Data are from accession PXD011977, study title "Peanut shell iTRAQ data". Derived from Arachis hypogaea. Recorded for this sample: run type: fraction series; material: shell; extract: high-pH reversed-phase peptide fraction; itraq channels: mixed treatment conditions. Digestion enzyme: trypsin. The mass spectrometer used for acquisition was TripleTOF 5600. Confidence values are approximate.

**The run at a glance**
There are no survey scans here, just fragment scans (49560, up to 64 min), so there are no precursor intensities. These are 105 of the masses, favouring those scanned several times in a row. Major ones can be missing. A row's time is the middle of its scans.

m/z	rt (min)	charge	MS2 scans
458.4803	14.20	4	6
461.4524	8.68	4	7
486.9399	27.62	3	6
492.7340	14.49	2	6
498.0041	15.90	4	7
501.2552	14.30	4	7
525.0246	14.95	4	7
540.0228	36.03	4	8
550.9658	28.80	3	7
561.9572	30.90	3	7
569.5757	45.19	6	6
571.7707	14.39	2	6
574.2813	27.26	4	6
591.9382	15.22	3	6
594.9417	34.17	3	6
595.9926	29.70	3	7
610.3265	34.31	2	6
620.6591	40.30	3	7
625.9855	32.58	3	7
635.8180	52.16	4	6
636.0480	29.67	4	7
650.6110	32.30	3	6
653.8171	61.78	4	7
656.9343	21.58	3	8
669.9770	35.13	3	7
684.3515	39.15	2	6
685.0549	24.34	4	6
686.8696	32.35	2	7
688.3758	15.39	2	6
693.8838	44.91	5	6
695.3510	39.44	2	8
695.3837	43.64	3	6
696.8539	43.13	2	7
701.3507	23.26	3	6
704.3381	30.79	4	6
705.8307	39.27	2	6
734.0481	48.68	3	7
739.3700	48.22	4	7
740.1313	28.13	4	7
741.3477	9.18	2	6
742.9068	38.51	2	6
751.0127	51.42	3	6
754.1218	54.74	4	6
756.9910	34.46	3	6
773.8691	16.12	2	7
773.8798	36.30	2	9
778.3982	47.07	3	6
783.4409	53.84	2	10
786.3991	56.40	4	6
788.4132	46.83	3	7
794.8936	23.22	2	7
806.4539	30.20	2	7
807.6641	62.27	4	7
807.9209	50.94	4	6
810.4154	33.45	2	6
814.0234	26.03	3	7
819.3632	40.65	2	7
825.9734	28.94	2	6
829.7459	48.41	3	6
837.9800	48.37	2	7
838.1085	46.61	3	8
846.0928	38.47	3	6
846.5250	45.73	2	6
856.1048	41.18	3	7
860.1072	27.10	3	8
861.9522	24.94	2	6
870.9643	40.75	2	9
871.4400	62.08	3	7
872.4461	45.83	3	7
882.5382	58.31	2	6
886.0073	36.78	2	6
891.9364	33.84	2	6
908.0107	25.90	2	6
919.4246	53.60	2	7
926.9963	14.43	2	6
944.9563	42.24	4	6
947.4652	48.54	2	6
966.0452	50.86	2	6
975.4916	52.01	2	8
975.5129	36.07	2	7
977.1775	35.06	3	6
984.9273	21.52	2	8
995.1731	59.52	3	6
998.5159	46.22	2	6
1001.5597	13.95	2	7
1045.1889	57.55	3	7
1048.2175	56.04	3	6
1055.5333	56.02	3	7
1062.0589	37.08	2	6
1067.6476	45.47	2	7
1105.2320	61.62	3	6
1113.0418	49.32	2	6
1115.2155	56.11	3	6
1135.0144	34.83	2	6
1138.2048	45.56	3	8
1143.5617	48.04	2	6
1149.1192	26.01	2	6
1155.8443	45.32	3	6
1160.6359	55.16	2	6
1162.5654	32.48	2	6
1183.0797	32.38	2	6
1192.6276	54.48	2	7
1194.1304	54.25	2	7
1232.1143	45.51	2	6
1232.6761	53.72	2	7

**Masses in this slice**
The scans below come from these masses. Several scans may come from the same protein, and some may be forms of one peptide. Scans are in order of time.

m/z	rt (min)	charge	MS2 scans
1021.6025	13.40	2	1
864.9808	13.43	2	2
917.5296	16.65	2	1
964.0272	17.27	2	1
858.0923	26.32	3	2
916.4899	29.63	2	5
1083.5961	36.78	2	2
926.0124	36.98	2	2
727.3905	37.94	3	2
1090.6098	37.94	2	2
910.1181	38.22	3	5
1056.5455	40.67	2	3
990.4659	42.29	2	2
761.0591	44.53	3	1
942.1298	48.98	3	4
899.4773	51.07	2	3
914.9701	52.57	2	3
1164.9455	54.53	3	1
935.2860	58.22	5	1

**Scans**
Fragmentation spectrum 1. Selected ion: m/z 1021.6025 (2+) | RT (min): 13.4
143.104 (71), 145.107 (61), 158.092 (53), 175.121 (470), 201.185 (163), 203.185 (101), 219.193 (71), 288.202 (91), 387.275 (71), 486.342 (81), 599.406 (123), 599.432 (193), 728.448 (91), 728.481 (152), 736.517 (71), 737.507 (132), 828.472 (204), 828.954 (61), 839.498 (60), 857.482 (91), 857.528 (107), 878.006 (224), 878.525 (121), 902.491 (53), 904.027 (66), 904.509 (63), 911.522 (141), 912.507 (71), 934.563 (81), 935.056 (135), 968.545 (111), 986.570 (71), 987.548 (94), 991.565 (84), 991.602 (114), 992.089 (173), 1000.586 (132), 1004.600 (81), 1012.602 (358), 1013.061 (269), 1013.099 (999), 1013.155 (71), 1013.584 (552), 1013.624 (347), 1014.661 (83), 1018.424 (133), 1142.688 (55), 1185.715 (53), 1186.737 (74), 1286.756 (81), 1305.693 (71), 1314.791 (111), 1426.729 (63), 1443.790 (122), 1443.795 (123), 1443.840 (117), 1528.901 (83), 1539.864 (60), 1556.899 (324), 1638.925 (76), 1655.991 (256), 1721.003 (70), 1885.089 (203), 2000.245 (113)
Interpretation: (itraq8)-K(itraq8)YREEELVVLR
How sure: confident, 99%
Protein: Lipoxygenase (Ahy_A09g045482, A0A445BMH6)
Ions assigned: 175.121 = y1, 288.202 = y2, 387.275 = y3, 486.342 = y4, 599.432 = y5, 728.481 = y6, 857.528 = y7, 986.570 = y8, 1142.688 = y9, 1305.693 = y10, 737.507 = b1, 1185.715 = b4, 1314.791 = b5, 1443.795 = b6, 1556.899 = b7, 1655.991 = b8, 828.472 = b8 2+, 878.006 = b9 2+, 934.563 = b10 2+, 158.092 = y1-NH3, 839.498 = y7-H2O, 968.545 = y8-H2O, 1426.729 = b6-NH3, 1539.864 = b7-NH3, 1638.925 = b8-NH3, 1528.901 = a7, 1012.602 = precursor-H2O 2+, 1013.099 = precursor-NH3 2+, 935.056 = b10 2+ M+1, 1013.584 = precursor-NH3 2+ M+1, 1186.737 = b4 M+1

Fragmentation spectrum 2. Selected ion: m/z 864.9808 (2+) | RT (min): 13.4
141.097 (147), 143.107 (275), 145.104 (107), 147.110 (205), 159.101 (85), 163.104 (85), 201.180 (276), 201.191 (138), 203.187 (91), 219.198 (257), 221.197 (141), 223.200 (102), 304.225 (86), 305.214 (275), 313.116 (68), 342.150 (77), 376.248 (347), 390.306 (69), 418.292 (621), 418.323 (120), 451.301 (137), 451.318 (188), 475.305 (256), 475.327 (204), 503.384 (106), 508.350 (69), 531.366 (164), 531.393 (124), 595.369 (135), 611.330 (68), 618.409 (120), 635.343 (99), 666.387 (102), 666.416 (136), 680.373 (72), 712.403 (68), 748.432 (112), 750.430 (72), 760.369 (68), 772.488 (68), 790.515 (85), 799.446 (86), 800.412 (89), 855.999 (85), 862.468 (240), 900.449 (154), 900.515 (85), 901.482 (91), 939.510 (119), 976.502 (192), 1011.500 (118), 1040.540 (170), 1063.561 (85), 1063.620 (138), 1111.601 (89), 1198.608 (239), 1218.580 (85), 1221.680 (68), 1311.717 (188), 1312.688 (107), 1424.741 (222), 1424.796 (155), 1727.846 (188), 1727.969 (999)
Interpretation: (itraq8)-LISATSADASGK(itraq8)
How sure: confident, 99%
Protein: Lipoxygenase (Ahy_A09g045482, A0A445BMH6)
Ions assigned: 451.318 = y1, 508.350 = y2, 595.369 = y3, 666.416 = y4, 939.510 = y7, 1040.540 = y8, 1111.601 = y9, 1198.608 = y10, 1311.717 = y11, 418.292 = b1, 531.393 = b2, 618.409 = b3, 790.515 = b5, 1063.620 = b8, 1221.680 = b10, 772.488 = b5-H2O, 390.306 = a1, 503.384 = a2, 855.999 = precursor-H2O 2+, 305.214 = whole tag

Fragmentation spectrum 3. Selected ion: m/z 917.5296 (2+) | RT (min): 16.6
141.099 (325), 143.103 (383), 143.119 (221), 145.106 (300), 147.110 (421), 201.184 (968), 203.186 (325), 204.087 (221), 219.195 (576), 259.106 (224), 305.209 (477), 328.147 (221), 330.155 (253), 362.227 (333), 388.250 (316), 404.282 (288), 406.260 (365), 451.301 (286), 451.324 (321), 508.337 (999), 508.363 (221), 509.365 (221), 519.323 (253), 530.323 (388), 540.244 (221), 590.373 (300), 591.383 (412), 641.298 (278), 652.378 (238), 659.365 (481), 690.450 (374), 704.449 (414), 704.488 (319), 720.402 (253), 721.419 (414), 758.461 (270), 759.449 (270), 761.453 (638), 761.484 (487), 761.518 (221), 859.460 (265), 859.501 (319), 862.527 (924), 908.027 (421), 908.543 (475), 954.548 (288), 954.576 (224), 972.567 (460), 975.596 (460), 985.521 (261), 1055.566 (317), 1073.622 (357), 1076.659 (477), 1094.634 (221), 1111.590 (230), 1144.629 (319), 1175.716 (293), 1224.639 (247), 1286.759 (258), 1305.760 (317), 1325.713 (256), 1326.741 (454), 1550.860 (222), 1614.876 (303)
Interpretation: (itraq8)-PGAEVTITGPVGK(itraq8)
How sure: confident, 99%
Protein: Ferredoxin--NADP reductase, chloroplastic (Ahy_A01g003976, A0A445EUV7)
Ions assigned: 451.324 = y1, 508.337 = y2, 704.449 = y4, 761.484 = y5, 862.527 = y6, 975.596 = y7, 1076.659 = y8, 1175.716 = y9, 530.323 = b3, 659.365 = b4, 758.461 = b5, 859.501 = b6, 972.567 = b7, 1073.622 = b8, 1326.741 = b11, 590.373 = y3-NH3, 1286.759 = y10-H2O, 954.548 = b7-H2O, 1055.566 = b8-H2O, 908.543 = precursor-H2O 2+, 305.209 = whole tag

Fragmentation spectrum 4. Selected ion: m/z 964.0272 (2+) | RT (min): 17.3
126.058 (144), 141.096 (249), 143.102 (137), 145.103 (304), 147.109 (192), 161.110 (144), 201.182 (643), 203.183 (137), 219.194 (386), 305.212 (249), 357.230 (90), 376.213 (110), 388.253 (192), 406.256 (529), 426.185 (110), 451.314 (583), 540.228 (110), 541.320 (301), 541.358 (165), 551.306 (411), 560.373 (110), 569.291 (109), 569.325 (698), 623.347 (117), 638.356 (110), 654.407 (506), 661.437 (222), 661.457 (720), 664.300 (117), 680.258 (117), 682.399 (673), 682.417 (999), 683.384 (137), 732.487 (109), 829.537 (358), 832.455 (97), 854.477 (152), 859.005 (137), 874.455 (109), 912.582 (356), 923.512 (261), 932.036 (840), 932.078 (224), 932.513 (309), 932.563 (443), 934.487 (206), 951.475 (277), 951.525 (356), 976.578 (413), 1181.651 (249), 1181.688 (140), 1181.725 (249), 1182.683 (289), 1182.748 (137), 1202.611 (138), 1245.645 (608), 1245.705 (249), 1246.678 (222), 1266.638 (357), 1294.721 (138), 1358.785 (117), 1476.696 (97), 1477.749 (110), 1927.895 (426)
Interpretation: (itraq8)-TYLPGDM(ox)PAPLK(itraq8)
How sure: confident, 99%
Protein: Lipoxygenase (Ahy_A09g045482, A0A445BMH6)
Ions assigned: 451.314 = y1, 661.457 = y3, 732.487 = y4, 829.537 = y5, 976.578 = y6, 1245.705 = y9, 623.347 = y9 2+, 1358.785 = y10, 406.256 = b1, 569.325 = b2, 682.399 = b3, 951.525 = b6, 1266.638 = b9, 912.582 = y6-CH4SO, 1181.688 = y9-CH4SO, 551.306 = b2-H2O, 541.320 = a2, 654.407 = a3, 923.512 = a6, 932.036 = precursor-CH4SO 2+, 305.212 = whole tag

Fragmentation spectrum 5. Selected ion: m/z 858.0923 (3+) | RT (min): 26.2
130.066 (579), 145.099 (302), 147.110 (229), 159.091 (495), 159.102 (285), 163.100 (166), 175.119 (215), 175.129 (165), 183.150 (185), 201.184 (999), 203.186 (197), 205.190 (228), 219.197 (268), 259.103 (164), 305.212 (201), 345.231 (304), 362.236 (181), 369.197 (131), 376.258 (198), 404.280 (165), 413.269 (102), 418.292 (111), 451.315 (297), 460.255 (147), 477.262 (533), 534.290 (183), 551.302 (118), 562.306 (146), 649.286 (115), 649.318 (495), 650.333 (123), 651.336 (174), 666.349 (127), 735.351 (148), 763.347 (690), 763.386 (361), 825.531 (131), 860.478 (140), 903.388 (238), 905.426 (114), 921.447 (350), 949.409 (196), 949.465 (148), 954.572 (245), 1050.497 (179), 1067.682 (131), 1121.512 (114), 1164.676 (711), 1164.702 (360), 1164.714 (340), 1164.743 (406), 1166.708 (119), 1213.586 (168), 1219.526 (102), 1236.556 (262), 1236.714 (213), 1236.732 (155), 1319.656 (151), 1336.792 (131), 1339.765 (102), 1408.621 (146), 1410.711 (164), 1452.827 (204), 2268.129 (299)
Interpretation: (itraq8)-GDGDNWTADTAPIEAFK(itraq8)R
How sure: confident, 99%
Protein: Lipoxygenase (Ahy_A09g045482, A0A445BMH6)
Ions assigned: 175.119 = y1, 825.531 = y4, 413.269 = y4 2+, 954.572 = y5, 1067.682 = y6, 1164.702 = y7, 1336.792 = y9, 362.236 = b1, 477.262 = b2, 534.290 = b3, 649.318 = b4, 763.347 = b5, 949.409 = b6, 1050.497 = b7, 1121.512 = b8, 1236.556 = b9, 1408.621 = b11, 1219.526 = b9-NH3, 735.351 = a5, 921.447 = a6, 159.091 = Imm-W, 305.212 = whole tag, 650.333 = b4 M+1

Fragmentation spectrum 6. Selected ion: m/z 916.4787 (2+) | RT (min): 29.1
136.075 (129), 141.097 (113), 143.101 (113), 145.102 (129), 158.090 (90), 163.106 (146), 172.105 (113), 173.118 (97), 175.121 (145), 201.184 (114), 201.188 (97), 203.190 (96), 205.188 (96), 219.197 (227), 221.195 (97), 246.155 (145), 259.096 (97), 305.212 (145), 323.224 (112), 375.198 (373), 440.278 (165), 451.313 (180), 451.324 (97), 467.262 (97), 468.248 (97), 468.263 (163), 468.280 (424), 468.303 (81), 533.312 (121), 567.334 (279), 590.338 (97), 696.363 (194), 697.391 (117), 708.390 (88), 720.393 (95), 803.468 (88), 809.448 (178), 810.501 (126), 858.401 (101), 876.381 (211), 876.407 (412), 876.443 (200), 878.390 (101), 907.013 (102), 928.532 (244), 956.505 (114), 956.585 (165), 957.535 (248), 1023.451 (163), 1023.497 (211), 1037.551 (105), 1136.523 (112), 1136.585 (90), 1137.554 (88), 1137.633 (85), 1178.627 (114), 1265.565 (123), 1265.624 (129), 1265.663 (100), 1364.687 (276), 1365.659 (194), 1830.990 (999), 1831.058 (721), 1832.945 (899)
Interpretation: (itraq8)-YVELFPSTTDEAR
How sure: confident, 99%
Protein: non-specific serine/threonine protein kinase (Ahy_B10g100373, A0A444WWB9)
Ions assigned: 175.121 = y1, 246.155 = y2, 375.198 = y3, 876.407 = y8, 1023.497 = y9, 1136.585 = y10, 1265.624 = y11, 1364.687 = y12, 468.280 = b1, 567.334 = b2, 696.363 = b3, 809.448 = b4, 956.505 = b5, 158.090 = y1-NH3, 858.401 = y8-H2O, 440.278 = a1, 136.075 = Imm-Y, 305.212 = whole tag

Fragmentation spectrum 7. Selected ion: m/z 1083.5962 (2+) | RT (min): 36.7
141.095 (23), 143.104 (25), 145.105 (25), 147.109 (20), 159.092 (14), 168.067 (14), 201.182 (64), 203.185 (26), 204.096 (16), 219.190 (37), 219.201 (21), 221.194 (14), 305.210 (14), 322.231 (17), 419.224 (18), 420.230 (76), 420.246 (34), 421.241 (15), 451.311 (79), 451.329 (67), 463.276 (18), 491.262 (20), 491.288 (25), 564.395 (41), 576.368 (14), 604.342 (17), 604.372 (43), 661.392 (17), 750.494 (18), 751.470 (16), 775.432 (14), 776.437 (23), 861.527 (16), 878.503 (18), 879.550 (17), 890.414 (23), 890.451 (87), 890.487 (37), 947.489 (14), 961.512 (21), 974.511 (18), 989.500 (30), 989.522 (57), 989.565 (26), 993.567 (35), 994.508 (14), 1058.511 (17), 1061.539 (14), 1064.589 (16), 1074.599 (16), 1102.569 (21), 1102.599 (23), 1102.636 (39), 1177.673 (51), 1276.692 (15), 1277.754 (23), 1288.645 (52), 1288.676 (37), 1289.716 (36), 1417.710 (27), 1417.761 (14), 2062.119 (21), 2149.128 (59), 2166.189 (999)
Interpretation: (itraq8)-DALGNDVLADQWLK(itraq8)
How sure: confident, 99%
Protein: a variant or close relative of plastoquinol--plastocyanin reductase (Ahy_A03g015418, A0A445E0E4)
Ions assigned: 451.311 = y1, 564.395 = y2, 750.494 = y3, 993.567 = y5, 1064.589 = y6, 1177.673 = y7, 420.246 = b1, 491.288 = b2, 604.372 = b3, 661.392 = b4, 775.432 = b5, 890.451 = b6, 989.522 = b7, 1102.599 = b8, 1288.676 = b10, 861.527 = y4-NH3, 463.276 = a2, 576.368 = a3, 1074.599 = precursor-H2O 2+, 2166.189 = precursor, 159.092 = Imm-W, 305.210 = whole tag

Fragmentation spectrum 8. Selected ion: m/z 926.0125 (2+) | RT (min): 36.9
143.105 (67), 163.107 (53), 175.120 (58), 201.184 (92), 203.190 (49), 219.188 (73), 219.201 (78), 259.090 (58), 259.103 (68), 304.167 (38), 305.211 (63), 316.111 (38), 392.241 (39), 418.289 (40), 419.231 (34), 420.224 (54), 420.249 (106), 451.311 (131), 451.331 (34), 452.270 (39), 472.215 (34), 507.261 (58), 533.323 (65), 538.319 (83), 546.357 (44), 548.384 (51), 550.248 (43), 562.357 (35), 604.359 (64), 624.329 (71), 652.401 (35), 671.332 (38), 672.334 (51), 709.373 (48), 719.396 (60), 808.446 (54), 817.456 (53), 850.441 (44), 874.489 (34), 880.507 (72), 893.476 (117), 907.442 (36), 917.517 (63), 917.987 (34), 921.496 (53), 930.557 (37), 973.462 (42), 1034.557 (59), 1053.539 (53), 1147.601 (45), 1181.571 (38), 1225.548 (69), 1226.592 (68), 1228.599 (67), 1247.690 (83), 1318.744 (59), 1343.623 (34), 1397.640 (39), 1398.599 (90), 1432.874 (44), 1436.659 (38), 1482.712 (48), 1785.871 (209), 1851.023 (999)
Interpretation: (itraq8)-DLANVILVQGVYSR
How sure: confident, 99%
Protein: glycerophosphodiester phosphodiesterase (Ahy_A01g004650, A0A445EWP0)
Ions assigned: 175.120 = y1, 709.373 = y6, 808.446 = y7, 921.496 = y8, 1247.690 = y11, 1318.744 = y12, 420.249 = b1, 533.323 = b2, 604.359 = b3, 817.456 = b5, 930.557 = b6, 507.261 = y4-NH3, 452.270 = y8-H2O 2+, 392.241 = a1, 917.517 = precursor-NH3 2+, 305.211 = whole tag

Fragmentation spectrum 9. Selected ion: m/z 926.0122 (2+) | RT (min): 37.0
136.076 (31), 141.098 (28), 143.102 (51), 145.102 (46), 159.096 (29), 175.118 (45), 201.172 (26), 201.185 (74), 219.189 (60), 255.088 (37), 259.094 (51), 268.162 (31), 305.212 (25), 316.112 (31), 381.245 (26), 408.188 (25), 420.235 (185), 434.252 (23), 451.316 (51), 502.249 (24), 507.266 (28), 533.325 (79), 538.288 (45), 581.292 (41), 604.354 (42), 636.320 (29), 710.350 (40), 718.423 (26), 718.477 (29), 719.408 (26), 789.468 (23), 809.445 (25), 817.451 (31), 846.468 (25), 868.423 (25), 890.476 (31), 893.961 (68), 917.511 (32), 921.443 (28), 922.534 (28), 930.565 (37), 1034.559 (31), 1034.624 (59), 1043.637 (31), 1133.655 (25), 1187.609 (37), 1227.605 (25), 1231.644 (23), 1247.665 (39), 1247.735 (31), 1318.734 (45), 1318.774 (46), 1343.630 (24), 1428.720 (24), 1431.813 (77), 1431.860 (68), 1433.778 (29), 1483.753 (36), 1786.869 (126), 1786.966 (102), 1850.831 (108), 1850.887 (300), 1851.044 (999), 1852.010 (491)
Same precursor as scan 8 and at about the same time. The peaks in common include that scan's b2, b3, b5, b6, y1 and y12.
Interpretation: (itraq8)-DLANVILVQGVYSR
How sure: confident, 99%
Protein: glycerophosphodiester phosphodiesterase (Ahy_A01g004650, A0A445EWP0)
Ions assigned: 175.118 = y1, 581.292 = y5, 1034.624 = y9, 1133.655 = y10, 1247.735 = y11, 1318.734 = y12, 1431.813 = y13, 420.235 = b1, 533.325 = b2, 604.354 = b3, 718.423 = b4, 817.451 = b5, 930.565 = b6, 1043.637 = b7, 408.188 = y3-NH3, 507.266 = y4-NH3, 789.468 = a5, 917.511 = precursor-NH3 2+, 1851.044 = precursor, 136.076 = Imm-Y, 305.212 = whole tag

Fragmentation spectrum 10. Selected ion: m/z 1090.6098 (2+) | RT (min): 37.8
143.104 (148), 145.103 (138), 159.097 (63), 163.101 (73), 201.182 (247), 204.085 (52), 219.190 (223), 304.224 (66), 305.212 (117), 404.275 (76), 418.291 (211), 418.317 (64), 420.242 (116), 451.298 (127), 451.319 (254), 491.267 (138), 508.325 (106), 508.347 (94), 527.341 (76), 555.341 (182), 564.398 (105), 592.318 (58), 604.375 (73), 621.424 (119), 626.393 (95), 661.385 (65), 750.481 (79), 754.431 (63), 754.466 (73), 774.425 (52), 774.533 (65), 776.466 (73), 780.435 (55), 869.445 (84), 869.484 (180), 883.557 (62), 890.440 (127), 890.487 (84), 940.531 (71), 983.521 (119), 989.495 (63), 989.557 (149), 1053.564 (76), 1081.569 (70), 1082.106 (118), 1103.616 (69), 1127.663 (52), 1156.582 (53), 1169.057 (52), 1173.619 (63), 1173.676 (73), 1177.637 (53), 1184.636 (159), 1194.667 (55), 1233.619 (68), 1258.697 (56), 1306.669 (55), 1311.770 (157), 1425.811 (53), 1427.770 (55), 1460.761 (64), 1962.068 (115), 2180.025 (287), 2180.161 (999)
Interpretation: (itraq8)-DALGNDVLAEQWLK(itraq8)
How sure: confident, 99%
Protein: a variant or close relative of plastoquinol--plastocyanin reductase (Ahy_A03g015418, A0A445E0E4)
Ions assigned: 451.319 = y1, 564.398 = y2, 750.481 = y3, 420.242 = b1, 491.267 = b2, 604.375 = b3, 661.385 = b4, 890.440 = b6, 989.495 = b7, 1173.619 = b9, 989.557 = y5-H2O, 1173.676 = y7-H2O, 780.435 = y11-NH3 2+, 1156.582 = b9-NH3, 1081.569 = precursor-H2O 2+, 1082.106 = precursor-NH3 2+, 305.212 = whole tag

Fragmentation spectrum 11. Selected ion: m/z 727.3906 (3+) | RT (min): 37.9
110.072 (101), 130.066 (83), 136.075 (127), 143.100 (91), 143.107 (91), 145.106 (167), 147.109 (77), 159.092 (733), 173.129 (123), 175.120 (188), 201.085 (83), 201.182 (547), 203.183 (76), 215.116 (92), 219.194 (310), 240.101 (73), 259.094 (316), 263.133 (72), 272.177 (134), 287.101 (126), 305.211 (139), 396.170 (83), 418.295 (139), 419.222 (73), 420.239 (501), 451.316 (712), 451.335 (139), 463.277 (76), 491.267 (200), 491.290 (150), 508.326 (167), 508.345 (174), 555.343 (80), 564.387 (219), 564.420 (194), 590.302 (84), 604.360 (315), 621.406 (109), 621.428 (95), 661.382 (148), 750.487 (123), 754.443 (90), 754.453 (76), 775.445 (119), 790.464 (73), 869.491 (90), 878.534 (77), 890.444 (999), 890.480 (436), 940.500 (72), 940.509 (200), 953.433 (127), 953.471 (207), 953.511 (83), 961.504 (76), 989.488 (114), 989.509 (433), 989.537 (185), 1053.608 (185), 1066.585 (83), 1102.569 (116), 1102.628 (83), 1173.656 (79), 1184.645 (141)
The same neutral mass as scan 10, in a different charge state and at about the same time. Recurring here: that scan's b2, b3, b4, b6, b7, y1, y2 and y3.
Interpretation: (itraq8)-DALGNDVLAEQWLK(itraq8)
How sure: confident, 99%
Protein: a variant or close relative of plastoquinol--plastocyanin reductase (Ahy_A03g015418, A0A445E0E4)
Ions assigned: 451.316 = y1, 564.387 = y2, 750.487 = y3, 878.534 = y4, 420.239 = b1, 491.267 = b2, 604.360 = b3, 661.382 = b4, 775.445 = b5, 890.444 = b6, 989.509 = b7, 1102.628 = b8, 1173.656 = b9, 989.537 = y5-H2O, 463.277 = a2, 201.085 = internal AE, 287.101 = internal GND, 159.092 = Imm-W, 305.211 = whole tag

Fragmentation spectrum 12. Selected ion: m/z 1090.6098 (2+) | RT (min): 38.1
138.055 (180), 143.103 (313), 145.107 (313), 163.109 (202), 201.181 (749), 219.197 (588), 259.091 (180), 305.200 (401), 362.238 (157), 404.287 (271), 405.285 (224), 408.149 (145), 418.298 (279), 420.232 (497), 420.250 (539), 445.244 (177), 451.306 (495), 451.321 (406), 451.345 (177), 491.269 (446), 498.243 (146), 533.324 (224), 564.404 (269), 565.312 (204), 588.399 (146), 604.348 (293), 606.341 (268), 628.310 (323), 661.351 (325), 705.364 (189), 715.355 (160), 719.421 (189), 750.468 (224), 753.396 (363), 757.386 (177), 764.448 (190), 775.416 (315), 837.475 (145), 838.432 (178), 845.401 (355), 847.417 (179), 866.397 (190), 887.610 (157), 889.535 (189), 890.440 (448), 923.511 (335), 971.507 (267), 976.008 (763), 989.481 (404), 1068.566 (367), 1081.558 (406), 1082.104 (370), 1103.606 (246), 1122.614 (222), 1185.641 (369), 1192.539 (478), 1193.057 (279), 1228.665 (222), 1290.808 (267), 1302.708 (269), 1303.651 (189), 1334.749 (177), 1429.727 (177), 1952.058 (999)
The same precursor as scan 10 and at about the same time. Recurring here: that scan's b1, b2, b6, b7, y1, y2 and y3.
Interpretation: (itraq8)-DALGNDVLAEQWLK(itraq8)
How sure: confident, 99%
Protein: a variant or close relative of plastoquinol--plastocyanin reductase (Ahy_A03g015418, A0A445E0E4)
Ions assigned: 451.321 = y1, 564.404 = y2, 750.468 = y3, 1290.808 = y8, 420.232 = b1, 491.269 = b2, 604.348 = b3, 661.351 = b4, 775.416 = b5, 890.440 = b6, 989.481 = b7, 1302.708 = b10, 757.386 = b5-H2O, 971.507 = b7-H2O, 1081.558 = precursor-H2O 2+, 1082.104 = precursor-NH3 2+
Apparently also in the isolation window: (itraq8)-VSDFGLAQLVSPSSTPNR, 2+, precursor 1090.08. Ions: 606.341 = b3, 753.396 = b4, 845.401 = y8, 923.511 = b6, 1334.749 = b10

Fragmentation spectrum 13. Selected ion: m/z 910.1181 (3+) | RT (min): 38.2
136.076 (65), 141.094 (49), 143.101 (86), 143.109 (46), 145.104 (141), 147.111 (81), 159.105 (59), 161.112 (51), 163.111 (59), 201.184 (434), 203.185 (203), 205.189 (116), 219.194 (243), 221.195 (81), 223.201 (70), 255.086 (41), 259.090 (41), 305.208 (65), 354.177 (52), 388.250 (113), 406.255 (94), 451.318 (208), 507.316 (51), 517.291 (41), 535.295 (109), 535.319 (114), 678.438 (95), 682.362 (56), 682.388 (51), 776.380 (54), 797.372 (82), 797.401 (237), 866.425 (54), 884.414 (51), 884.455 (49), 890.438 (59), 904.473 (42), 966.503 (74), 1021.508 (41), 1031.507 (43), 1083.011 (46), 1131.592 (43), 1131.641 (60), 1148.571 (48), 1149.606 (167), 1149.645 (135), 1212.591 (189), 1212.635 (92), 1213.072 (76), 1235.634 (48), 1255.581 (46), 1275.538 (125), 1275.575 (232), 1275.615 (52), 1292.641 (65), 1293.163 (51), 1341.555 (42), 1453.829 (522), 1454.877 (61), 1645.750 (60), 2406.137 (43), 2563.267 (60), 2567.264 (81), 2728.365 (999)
Interpretation: (itraq8)-TEFDSFEDVRDLYEGGIK(itraq8)
How sure: confident, 99%
Protein: Lipoxygenase (Ahy_A09g045482, A0A445BMH6)
Ions assigned: 451.318 = y1, 678.438 = y4, 1453.829 = y10, 966.503 = y14 2+, 406.255 = b1, 535.295 = b2, 682.362 = b3, 797.401 = b4, 884.414 = b5, 1031.507 = b6, 1275.575 = b8, 1645.750 = b11, 1083.011 = b16 2+, 517.291 = b2-H2O, 866.425 = b5-H2O, 507.316 = a2, 904.473 = precursor-NH3 3+, 2728.365 = precursor, 136.076 = Imm-Y, 305.208 = whole tag

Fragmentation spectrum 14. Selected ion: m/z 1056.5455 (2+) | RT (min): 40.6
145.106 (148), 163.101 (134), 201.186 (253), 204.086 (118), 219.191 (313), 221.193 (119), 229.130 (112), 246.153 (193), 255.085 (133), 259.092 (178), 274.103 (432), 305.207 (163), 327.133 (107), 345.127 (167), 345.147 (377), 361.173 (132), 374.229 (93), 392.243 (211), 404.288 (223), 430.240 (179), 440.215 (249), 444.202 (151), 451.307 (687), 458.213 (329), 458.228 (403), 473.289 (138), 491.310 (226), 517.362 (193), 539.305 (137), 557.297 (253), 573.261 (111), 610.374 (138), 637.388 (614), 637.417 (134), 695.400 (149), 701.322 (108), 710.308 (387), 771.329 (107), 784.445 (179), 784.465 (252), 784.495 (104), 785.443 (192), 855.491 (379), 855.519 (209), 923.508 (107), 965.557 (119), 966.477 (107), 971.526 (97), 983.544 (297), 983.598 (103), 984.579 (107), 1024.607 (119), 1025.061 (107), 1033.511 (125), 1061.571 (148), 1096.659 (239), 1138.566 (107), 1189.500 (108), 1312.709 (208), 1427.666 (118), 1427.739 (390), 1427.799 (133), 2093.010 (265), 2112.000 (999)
Interpretation: SDAAIVQDSELQAFWK(itraq8)
How sure: possible, 50%
Other possibilities: SDAALVQDSELQAFWK(itraq8) [possible, 50%]
Protein: Lipoxygenase (Ahy_A09g045482, A0A445BMH6)
Ions assigned for the leading candidate: 451.307 = y1, 637.388 = y2, 784.465 = y3, 855.491 = y4, 983.544 = y5, 1096.659 = y6, 1312.709 = y8, 1427.739 = y9, 274.103 = b3, 345.147 = b4, 458.228 = b5, 557.297 = b6, 327.133 = b4-H2O, 440.215 = b5-H2O, 305.207 = whole tag

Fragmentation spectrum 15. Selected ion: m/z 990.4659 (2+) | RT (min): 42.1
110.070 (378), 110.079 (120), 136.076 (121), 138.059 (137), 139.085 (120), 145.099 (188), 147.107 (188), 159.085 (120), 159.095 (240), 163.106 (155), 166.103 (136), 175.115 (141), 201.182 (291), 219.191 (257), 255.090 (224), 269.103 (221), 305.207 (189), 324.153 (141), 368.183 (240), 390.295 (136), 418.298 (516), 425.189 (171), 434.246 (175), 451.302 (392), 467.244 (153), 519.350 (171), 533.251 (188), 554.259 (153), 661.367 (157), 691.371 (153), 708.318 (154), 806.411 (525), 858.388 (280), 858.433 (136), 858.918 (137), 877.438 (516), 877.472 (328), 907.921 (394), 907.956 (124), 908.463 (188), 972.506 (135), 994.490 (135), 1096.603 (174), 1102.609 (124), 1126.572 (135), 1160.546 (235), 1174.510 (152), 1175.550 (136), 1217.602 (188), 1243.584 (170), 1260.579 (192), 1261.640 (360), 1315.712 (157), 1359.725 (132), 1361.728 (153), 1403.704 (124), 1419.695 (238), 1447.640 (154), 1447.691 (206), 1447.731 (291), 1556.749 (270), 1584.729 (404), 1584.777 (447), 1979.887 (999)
Interpretation: (itraq8)-ITGDDAPGETWHMVF
How sure: confident, 99%
Protein: Ferredoxin--NADP reductase, chloroplastic (Ahy_A01g003976, A0A445EUV7)
Ions assigned: 533.251 = y4, 1174.510 = y10, 418.298 = b1, 519.350 = b2, 691.371 = b4, 806.411 = b5, 877.472 = b6, 1160.546 = b9, 1261.640 = b10, 1447.691 = b11, 1584.777 = b12, 858.388 = b13 2+, 907.921 = b14 2+, 1243.584 = b10-H2O, 390.295 = a1, 1419.695 = a11, 1556.749 = a12, 425.189 = internal TWH, 554.259 = internal WHMV, 110.070 = Imm-H, 305.207 = whole tag

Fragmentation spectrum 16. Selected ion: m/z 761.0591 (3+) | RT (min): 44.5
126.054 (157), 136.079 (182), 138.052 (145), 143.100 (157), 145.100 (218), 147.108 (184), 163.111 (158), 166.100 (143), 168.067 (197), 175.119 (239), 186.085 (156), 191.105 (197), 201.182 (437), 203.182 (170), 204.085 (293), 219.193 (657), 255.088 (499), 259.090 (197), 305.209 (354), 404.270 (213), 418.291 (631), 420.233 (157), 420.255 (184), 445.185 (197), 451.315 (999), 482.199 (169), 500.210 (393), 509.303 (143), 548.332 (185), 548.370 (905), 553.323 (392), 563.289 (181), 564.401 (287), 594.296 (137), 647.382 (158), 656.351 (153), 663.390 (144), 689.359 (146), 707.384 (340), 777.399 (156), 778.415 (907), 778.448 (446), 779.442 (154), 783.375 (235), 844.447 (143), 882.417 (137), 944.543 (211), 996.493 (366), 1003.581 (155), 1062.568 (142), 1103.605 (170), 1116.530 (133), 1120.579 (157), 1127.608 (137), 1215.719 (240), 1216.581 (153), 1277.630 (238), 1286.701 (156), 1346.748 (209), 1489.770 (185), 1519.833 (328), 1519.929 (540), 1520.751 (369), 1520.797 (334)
Interpretation: (itraq8)-DSSLAPWTDLLDDPK(itraq8)
How sure: confident, 99%
Protein: Protein OSB2 (Ahy_B05g074597, A0A444YZ95)
Ions assigned: 451.315 = y1, 548.370 = y2, 663.390 = y3, 844.447 = y12 2+, 420.233 = b1, 594.296 = b3, 707.384 = b4, 778.415 = b5, 1277.630 = b9, 689.359 = b4-H2O, 500.210 = internal PWTD, 305.209 = whole tag

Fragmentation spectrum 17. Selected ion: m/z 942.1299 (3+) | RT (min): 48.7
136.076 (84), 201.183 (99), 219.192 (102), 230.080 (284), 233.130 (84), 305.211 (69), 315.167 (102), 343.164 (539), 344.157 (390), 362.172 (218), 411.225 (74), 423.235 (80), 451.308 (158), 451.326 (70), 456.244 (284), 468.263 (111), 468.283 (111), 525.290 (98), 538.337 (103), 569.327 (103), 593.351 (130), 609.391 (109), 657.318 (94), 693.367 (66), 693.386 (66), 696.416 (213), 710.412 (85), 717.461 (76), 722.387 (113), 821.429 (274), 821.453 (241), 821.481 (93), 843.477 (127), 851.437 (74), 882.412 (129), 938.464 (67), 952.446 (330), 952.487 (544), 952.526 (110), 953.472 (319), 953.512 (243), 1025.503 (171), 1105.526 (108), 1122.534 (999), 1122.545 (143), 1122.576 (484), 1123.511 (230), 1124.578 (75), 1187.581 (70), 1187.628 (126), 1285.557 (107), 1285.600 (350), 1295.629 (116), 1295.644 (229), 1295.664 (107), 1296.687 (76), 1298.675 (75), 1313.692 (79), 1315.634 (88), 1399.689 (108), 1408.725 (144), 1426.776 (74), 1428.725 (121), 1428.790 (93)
Interpretation: (itraq8)-YGPAQMPYTLLYPSSEEGLTFR
How sure: confident, 99%
Protein: Lipoxygenase (Ahy_A09g045482, A0A445BMH6)
Ions assigned: 423.235 = y3, 593.351 = y5, 722.387 = y6, 851.437 = y7, 938.464 = y8, 1025.503 = y9, 1122.545 = y10, 1285.600 = y11, 468.283 = b1, 525.290 = b2, 693.386 = b4, 821.453 = b5, 952.487 = b6, 1313.692 = b9, 1426.776 = b10, 1105.526 = y10-NH3, 1295.644 = b9-H2O, 1408.725 = b10-H2O, 344.157 = internal PYT-H2O, 362.172 = internal PYT, 136.076 = Imm-Y, 305.211 = whole tag

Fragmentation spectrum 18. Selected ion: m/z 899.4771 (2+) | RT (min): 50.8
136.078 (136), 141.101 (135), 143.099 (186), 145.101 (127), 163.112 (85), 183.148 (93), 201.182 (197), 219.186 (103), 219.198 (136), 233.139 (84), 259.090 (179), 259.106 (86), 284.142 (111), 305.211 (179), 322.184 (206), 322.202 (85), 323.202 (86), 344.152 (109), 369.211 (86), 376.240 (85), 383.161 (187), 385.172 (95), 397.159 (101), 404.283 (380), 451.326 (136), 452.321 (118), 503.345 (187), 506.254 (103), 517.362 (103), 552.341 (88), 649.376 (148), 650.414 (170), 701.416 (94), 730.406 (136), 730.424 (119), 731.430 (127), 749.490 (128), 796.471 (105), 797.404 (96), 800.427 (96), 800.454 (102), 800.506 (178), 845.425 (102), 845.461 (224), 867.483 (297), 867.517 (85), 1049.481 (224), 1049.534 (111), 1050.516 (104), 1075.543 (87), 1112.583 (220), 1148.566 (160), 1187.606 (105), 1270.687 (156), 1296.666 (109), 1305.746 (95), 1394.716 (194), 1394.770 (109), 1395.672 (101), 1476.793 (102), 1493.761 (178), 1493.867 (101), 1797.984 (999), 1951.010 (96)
Interpretation: (itraq8)-VVFVPWVETDFR
How sure: probable, 90%
Protein: plastoquinol--plastocyanin reductase (Ahy_A03g015418, A0A445E0E4)
Ions assigned: 322.184 = y2, 1049.481 = y8, 1148.566 = y9, 1394.716 = y11, 404.283 = b1, 503.345 = b2, 650.414 = b3, 749.490 = b4, 1476.793 = b10, 1797.984 = precursor, 305.211 = whole tag

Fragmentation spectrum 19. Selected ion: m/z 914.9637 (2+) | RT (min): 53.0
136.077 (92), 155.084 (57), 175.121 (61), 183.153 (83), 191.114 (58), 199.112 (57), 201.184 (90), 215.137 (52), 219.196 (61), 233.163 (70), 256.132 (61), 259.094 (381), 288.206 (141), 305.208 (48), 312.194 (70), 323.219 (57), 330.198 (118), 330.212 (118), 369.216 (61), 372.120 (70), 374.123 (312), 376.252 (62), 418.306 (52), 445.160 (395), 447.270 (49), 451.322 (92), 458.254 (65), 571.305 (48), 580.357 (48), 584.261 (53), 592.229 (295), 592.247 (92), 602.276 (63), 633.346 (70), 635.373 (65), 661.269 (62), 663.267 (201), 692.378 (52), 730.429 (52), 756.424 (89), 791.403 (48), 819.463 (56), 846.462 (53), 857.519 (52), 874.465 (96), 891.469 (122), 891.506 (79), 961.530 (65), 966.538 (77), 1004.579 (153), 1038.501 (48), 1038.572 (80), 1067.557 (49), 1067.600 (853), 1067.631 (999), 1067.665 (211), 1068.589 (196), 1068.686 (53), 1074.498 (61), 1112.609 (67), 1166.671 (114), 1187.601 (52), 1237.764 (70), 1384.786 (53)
Interpretation: IGTDQSLTEEILAAGPTL
How sure: probable, 90%
Protein: phosphoenolpyruvate carboxykinase (ATP) (Ahy_A08g038631, A0A445BU86)
Ions assigned: 330.198 = y3, 458.254 = y5, 602.276 = b6, 1074.498 = b10, 1187.601 = b11, 215.137 = y2-H2O, 312.194 = y3-H2O, 369.216 = y4-H2O, 584.261 = b6-H2O

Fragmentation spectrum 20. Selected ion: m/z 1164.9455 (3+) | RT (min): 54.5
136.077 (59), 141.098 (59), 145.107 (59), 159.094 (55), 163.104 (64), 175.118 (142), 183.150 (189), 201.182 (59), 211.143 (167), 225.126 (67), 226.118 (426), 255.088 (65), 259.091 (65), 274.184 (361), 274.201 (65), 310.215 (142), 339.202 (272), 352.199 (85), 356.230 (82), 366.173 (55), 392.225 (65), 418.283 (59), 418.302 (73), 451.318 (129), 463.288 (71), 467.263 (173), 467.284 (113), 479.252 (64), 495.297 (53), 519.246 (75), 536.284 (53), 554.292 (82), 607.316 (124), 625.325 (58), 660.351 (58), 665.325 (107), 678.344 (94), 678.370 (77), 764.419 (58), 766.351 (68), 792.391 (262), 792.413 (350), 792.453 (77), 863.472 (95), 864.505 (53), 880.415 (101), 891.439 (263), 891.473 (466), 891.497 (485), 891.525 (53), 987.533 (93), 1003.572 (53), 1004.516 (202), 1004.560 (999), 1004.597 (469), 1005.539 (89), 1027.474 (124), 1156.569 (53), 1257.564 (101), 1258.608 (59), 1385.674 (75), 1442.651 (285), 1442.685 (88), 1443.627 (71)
Interpretation: (itraq8)-SASQNVIPQLQSALPLVGQTEFNTFEDVR
How sure: confident, 98%
Protein: a variant or close relative of Lipoxygenase (Ahy_A09g045482, A0A445BMH6)
Ions assigned: 175.118 = y1, 274.184 = y2, 665.325 = y5, 766.351 = y6, 880.415 = y7, 1027.474 = y8, 1257.564 = y10, 1442.651 = y12, 463.288 = b2, 678.370 = b4, 792.413 = b5, 891.473 = b6, 1004.560 = b7, 660.351 = b4-H2O, 987.533 = b7-NH3, 764.419 = a5, 310.215 = internal VIP, 339.202 = internal IPQ, 467.263 = internal PQLQ, 495.297 = internal PLVGQ, 554.292 = internal PQLQS, 625.325 = internal PQLQSA

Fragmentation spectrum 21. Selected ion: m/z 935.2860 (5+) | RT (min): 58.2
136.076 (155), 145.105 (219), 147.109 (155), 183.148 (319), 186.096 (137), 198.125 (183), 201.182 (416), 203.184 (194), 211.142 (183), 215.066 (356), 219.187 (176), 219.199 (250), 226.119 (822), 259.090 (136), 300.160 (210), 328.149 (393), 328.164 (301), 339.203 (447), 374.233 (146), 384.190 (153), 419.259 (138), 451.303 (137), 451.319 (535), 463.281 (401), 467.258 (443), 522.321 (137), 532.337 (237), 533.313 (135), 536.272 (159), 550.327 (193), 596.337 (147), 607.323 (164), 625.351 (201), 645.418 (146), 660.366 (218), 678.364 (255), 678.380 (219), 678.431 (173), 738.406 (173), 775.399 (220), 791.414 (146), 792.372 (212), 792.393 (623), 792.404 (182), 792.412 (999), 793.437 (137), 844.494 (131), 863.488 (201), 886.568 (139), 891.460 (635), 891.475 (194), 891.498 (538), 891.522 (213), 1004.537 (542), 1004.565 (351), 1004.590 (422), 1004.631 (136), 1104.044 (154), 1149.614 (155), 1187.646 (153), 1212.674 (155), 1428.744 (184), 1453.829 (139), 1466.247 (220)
Relative to scan 20, the neutral mass is about 1179.58 Da heavier. The peaks in common include that scan's b2, b4, b5, b6 and b7.
Interpretation: (itraq8)-SASQNVIPQLQSALPLVGQTEFNTFEDVRDLYEGGIK(itraq8)
How sure: probable, 90%
Protein: a variant or close relative of Lipoxygenase (Ahy_A09g045482, A0A445BMH6)
Ions assigned: 451.319 = y1, 678.431 = y4, 1453.829 = y10, 1104.044 = y16 2+, 1466.247 = y23 2+, 463.281 = b2, 550.327 = b3, 678.380 = b4, 792.412 = b5, 891.475 = b6, 1004.565 = b7, 533.313 = y7-H2O 2+, 660.366 = b4-H2O, 775.399 = b5-NH3, 1212.674 = b9-NH3, 522.321 = a3, 863.488 = a6, 339.203 = internal IPQ, 467.258 = internal PQLQ, 596.337 = internal PLVGQT, 136.076 = Imm-Y

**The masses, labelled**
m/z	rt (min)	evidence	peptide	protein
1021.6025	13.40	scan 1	(itraq8)-K(itraq8)YREEELVVLR	Lipoxygenase (A0A445BMH6)
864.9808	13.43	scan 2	(itraq8)-LISATSADASGK(itraq8)	Lipoxygenase (A0A445BMH6)
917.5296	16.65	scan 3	(itraq8)-PGAEVTITGPVGK(itraq8)	Ferredoxin--NADP reductase, chloroplastic (A0A445EUV7)
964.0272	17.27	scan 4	(itraq8)-TYLPGDM(ox)PAPLK(itraq8)	Lipoxygenase (A0A445BMH6)
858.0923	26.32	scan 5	(itraq8)-GDGDNWTADTAPIEAFK(itraq8)R	Lipoxygenase (A0A445BMH6)
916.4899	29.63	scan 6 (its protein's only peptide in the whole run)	(itraq8)-YVELFPSTTDEAR	non-specific serine/threonine protein kinase (A0A444WWB9) (rests on one peptide)
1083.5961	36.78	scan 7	(itraq8)-DALGNDVLADQWLK(itraq8)	a variant or close relative of plastoquinol--plastocyanin reductase (A0A445E0E4)
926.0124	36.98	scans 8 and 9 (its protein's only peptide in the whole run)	(itraq8)-DLANVILVQGVYSR	glycerophosphodiester phosphodiesterase (A0A445EWP0) (rests on one peptide)
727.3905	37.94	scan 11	(itraq8)-DALGNDVLAEQWLK(itraq8)	a variant or close relative of plastoquinol--plastocyanin reductase (A0A445E0E4)
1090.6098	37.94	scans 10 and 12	(itraq8)-DALGNDVLAEQWLK(itraq8)	a variant or close relative of plastoquinol--plastocyanin reductase (A0A445E0E4)
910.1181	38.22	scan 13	(itraq8)-TEFDSFEDVRDLYEGGIK(itraq8)	Lipoxygenase (A0A445BMH6)
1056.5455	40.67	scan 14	SDAAIVQDSELQAFWK(itraq8) (I or L uncertain)	Lipoxygenase (A0A445BMH6)
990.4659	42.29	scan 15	(itraq8)-ITGDDAPGETWHMVF	Ferredoxin--NADP reductase, chloroplastic (A0A445EUV7)
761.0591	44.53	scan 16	(itraq8)-DSSLAPWTDLLDDPK(itraq8)	Protein OSB2 (A0A444YZ95)
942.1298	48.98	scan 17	(itraq8)-YGPAQMPYTLLYPSSEEGLTFR	Lipoxygenase (A0A445BMH6)
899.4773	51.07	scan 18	(itraq8)-VVFVPWVETDFR	plastoquinol--plastocyanin reductase (A0A445E0E4)
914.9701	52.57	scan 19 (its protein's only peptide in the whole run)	IGTDQSLTEEILAAGPTL	phosphoenolpyruvate carboxykinase (ATP) (A0A445BU86) (rests on one peptide)
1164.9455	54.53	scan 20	(itraq8)-SASQNVIPQLQSALPLVGQTEFNTFEDVR	a variant or close relative of Lipoxygenase (A0A445BMH6)
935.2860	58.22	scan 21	(itraq8)-SASQNVIPQLQSALPLVGQTEFNTFEDVRDLYEGGIK(itraq8)	a variant or close relative of Lipoxygenase (A0A445BMH6)

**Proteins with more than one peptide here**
- Scans 1, 2, 4, 5, 13, 14, 17, 20 and 21: 9 peptides of Lipoxygenase (Ahy_A09g045482, A0A445BMH6) or of its close relatives.
- Scans 3 and 15: 2 peptides of Ferredoxin--NADP reductase, chloroplastic (Ahy_A01g003976, A0A445EUV7). These scans cover residues 97-111 and 190-202 of its 363 residues.
- Scans 7, 10, 11, 12 and 18: 3 peptides of plastoquinol--plastocyanin reductase (Ahy_A03g015418, A0A445E0E4) or of its close relatives.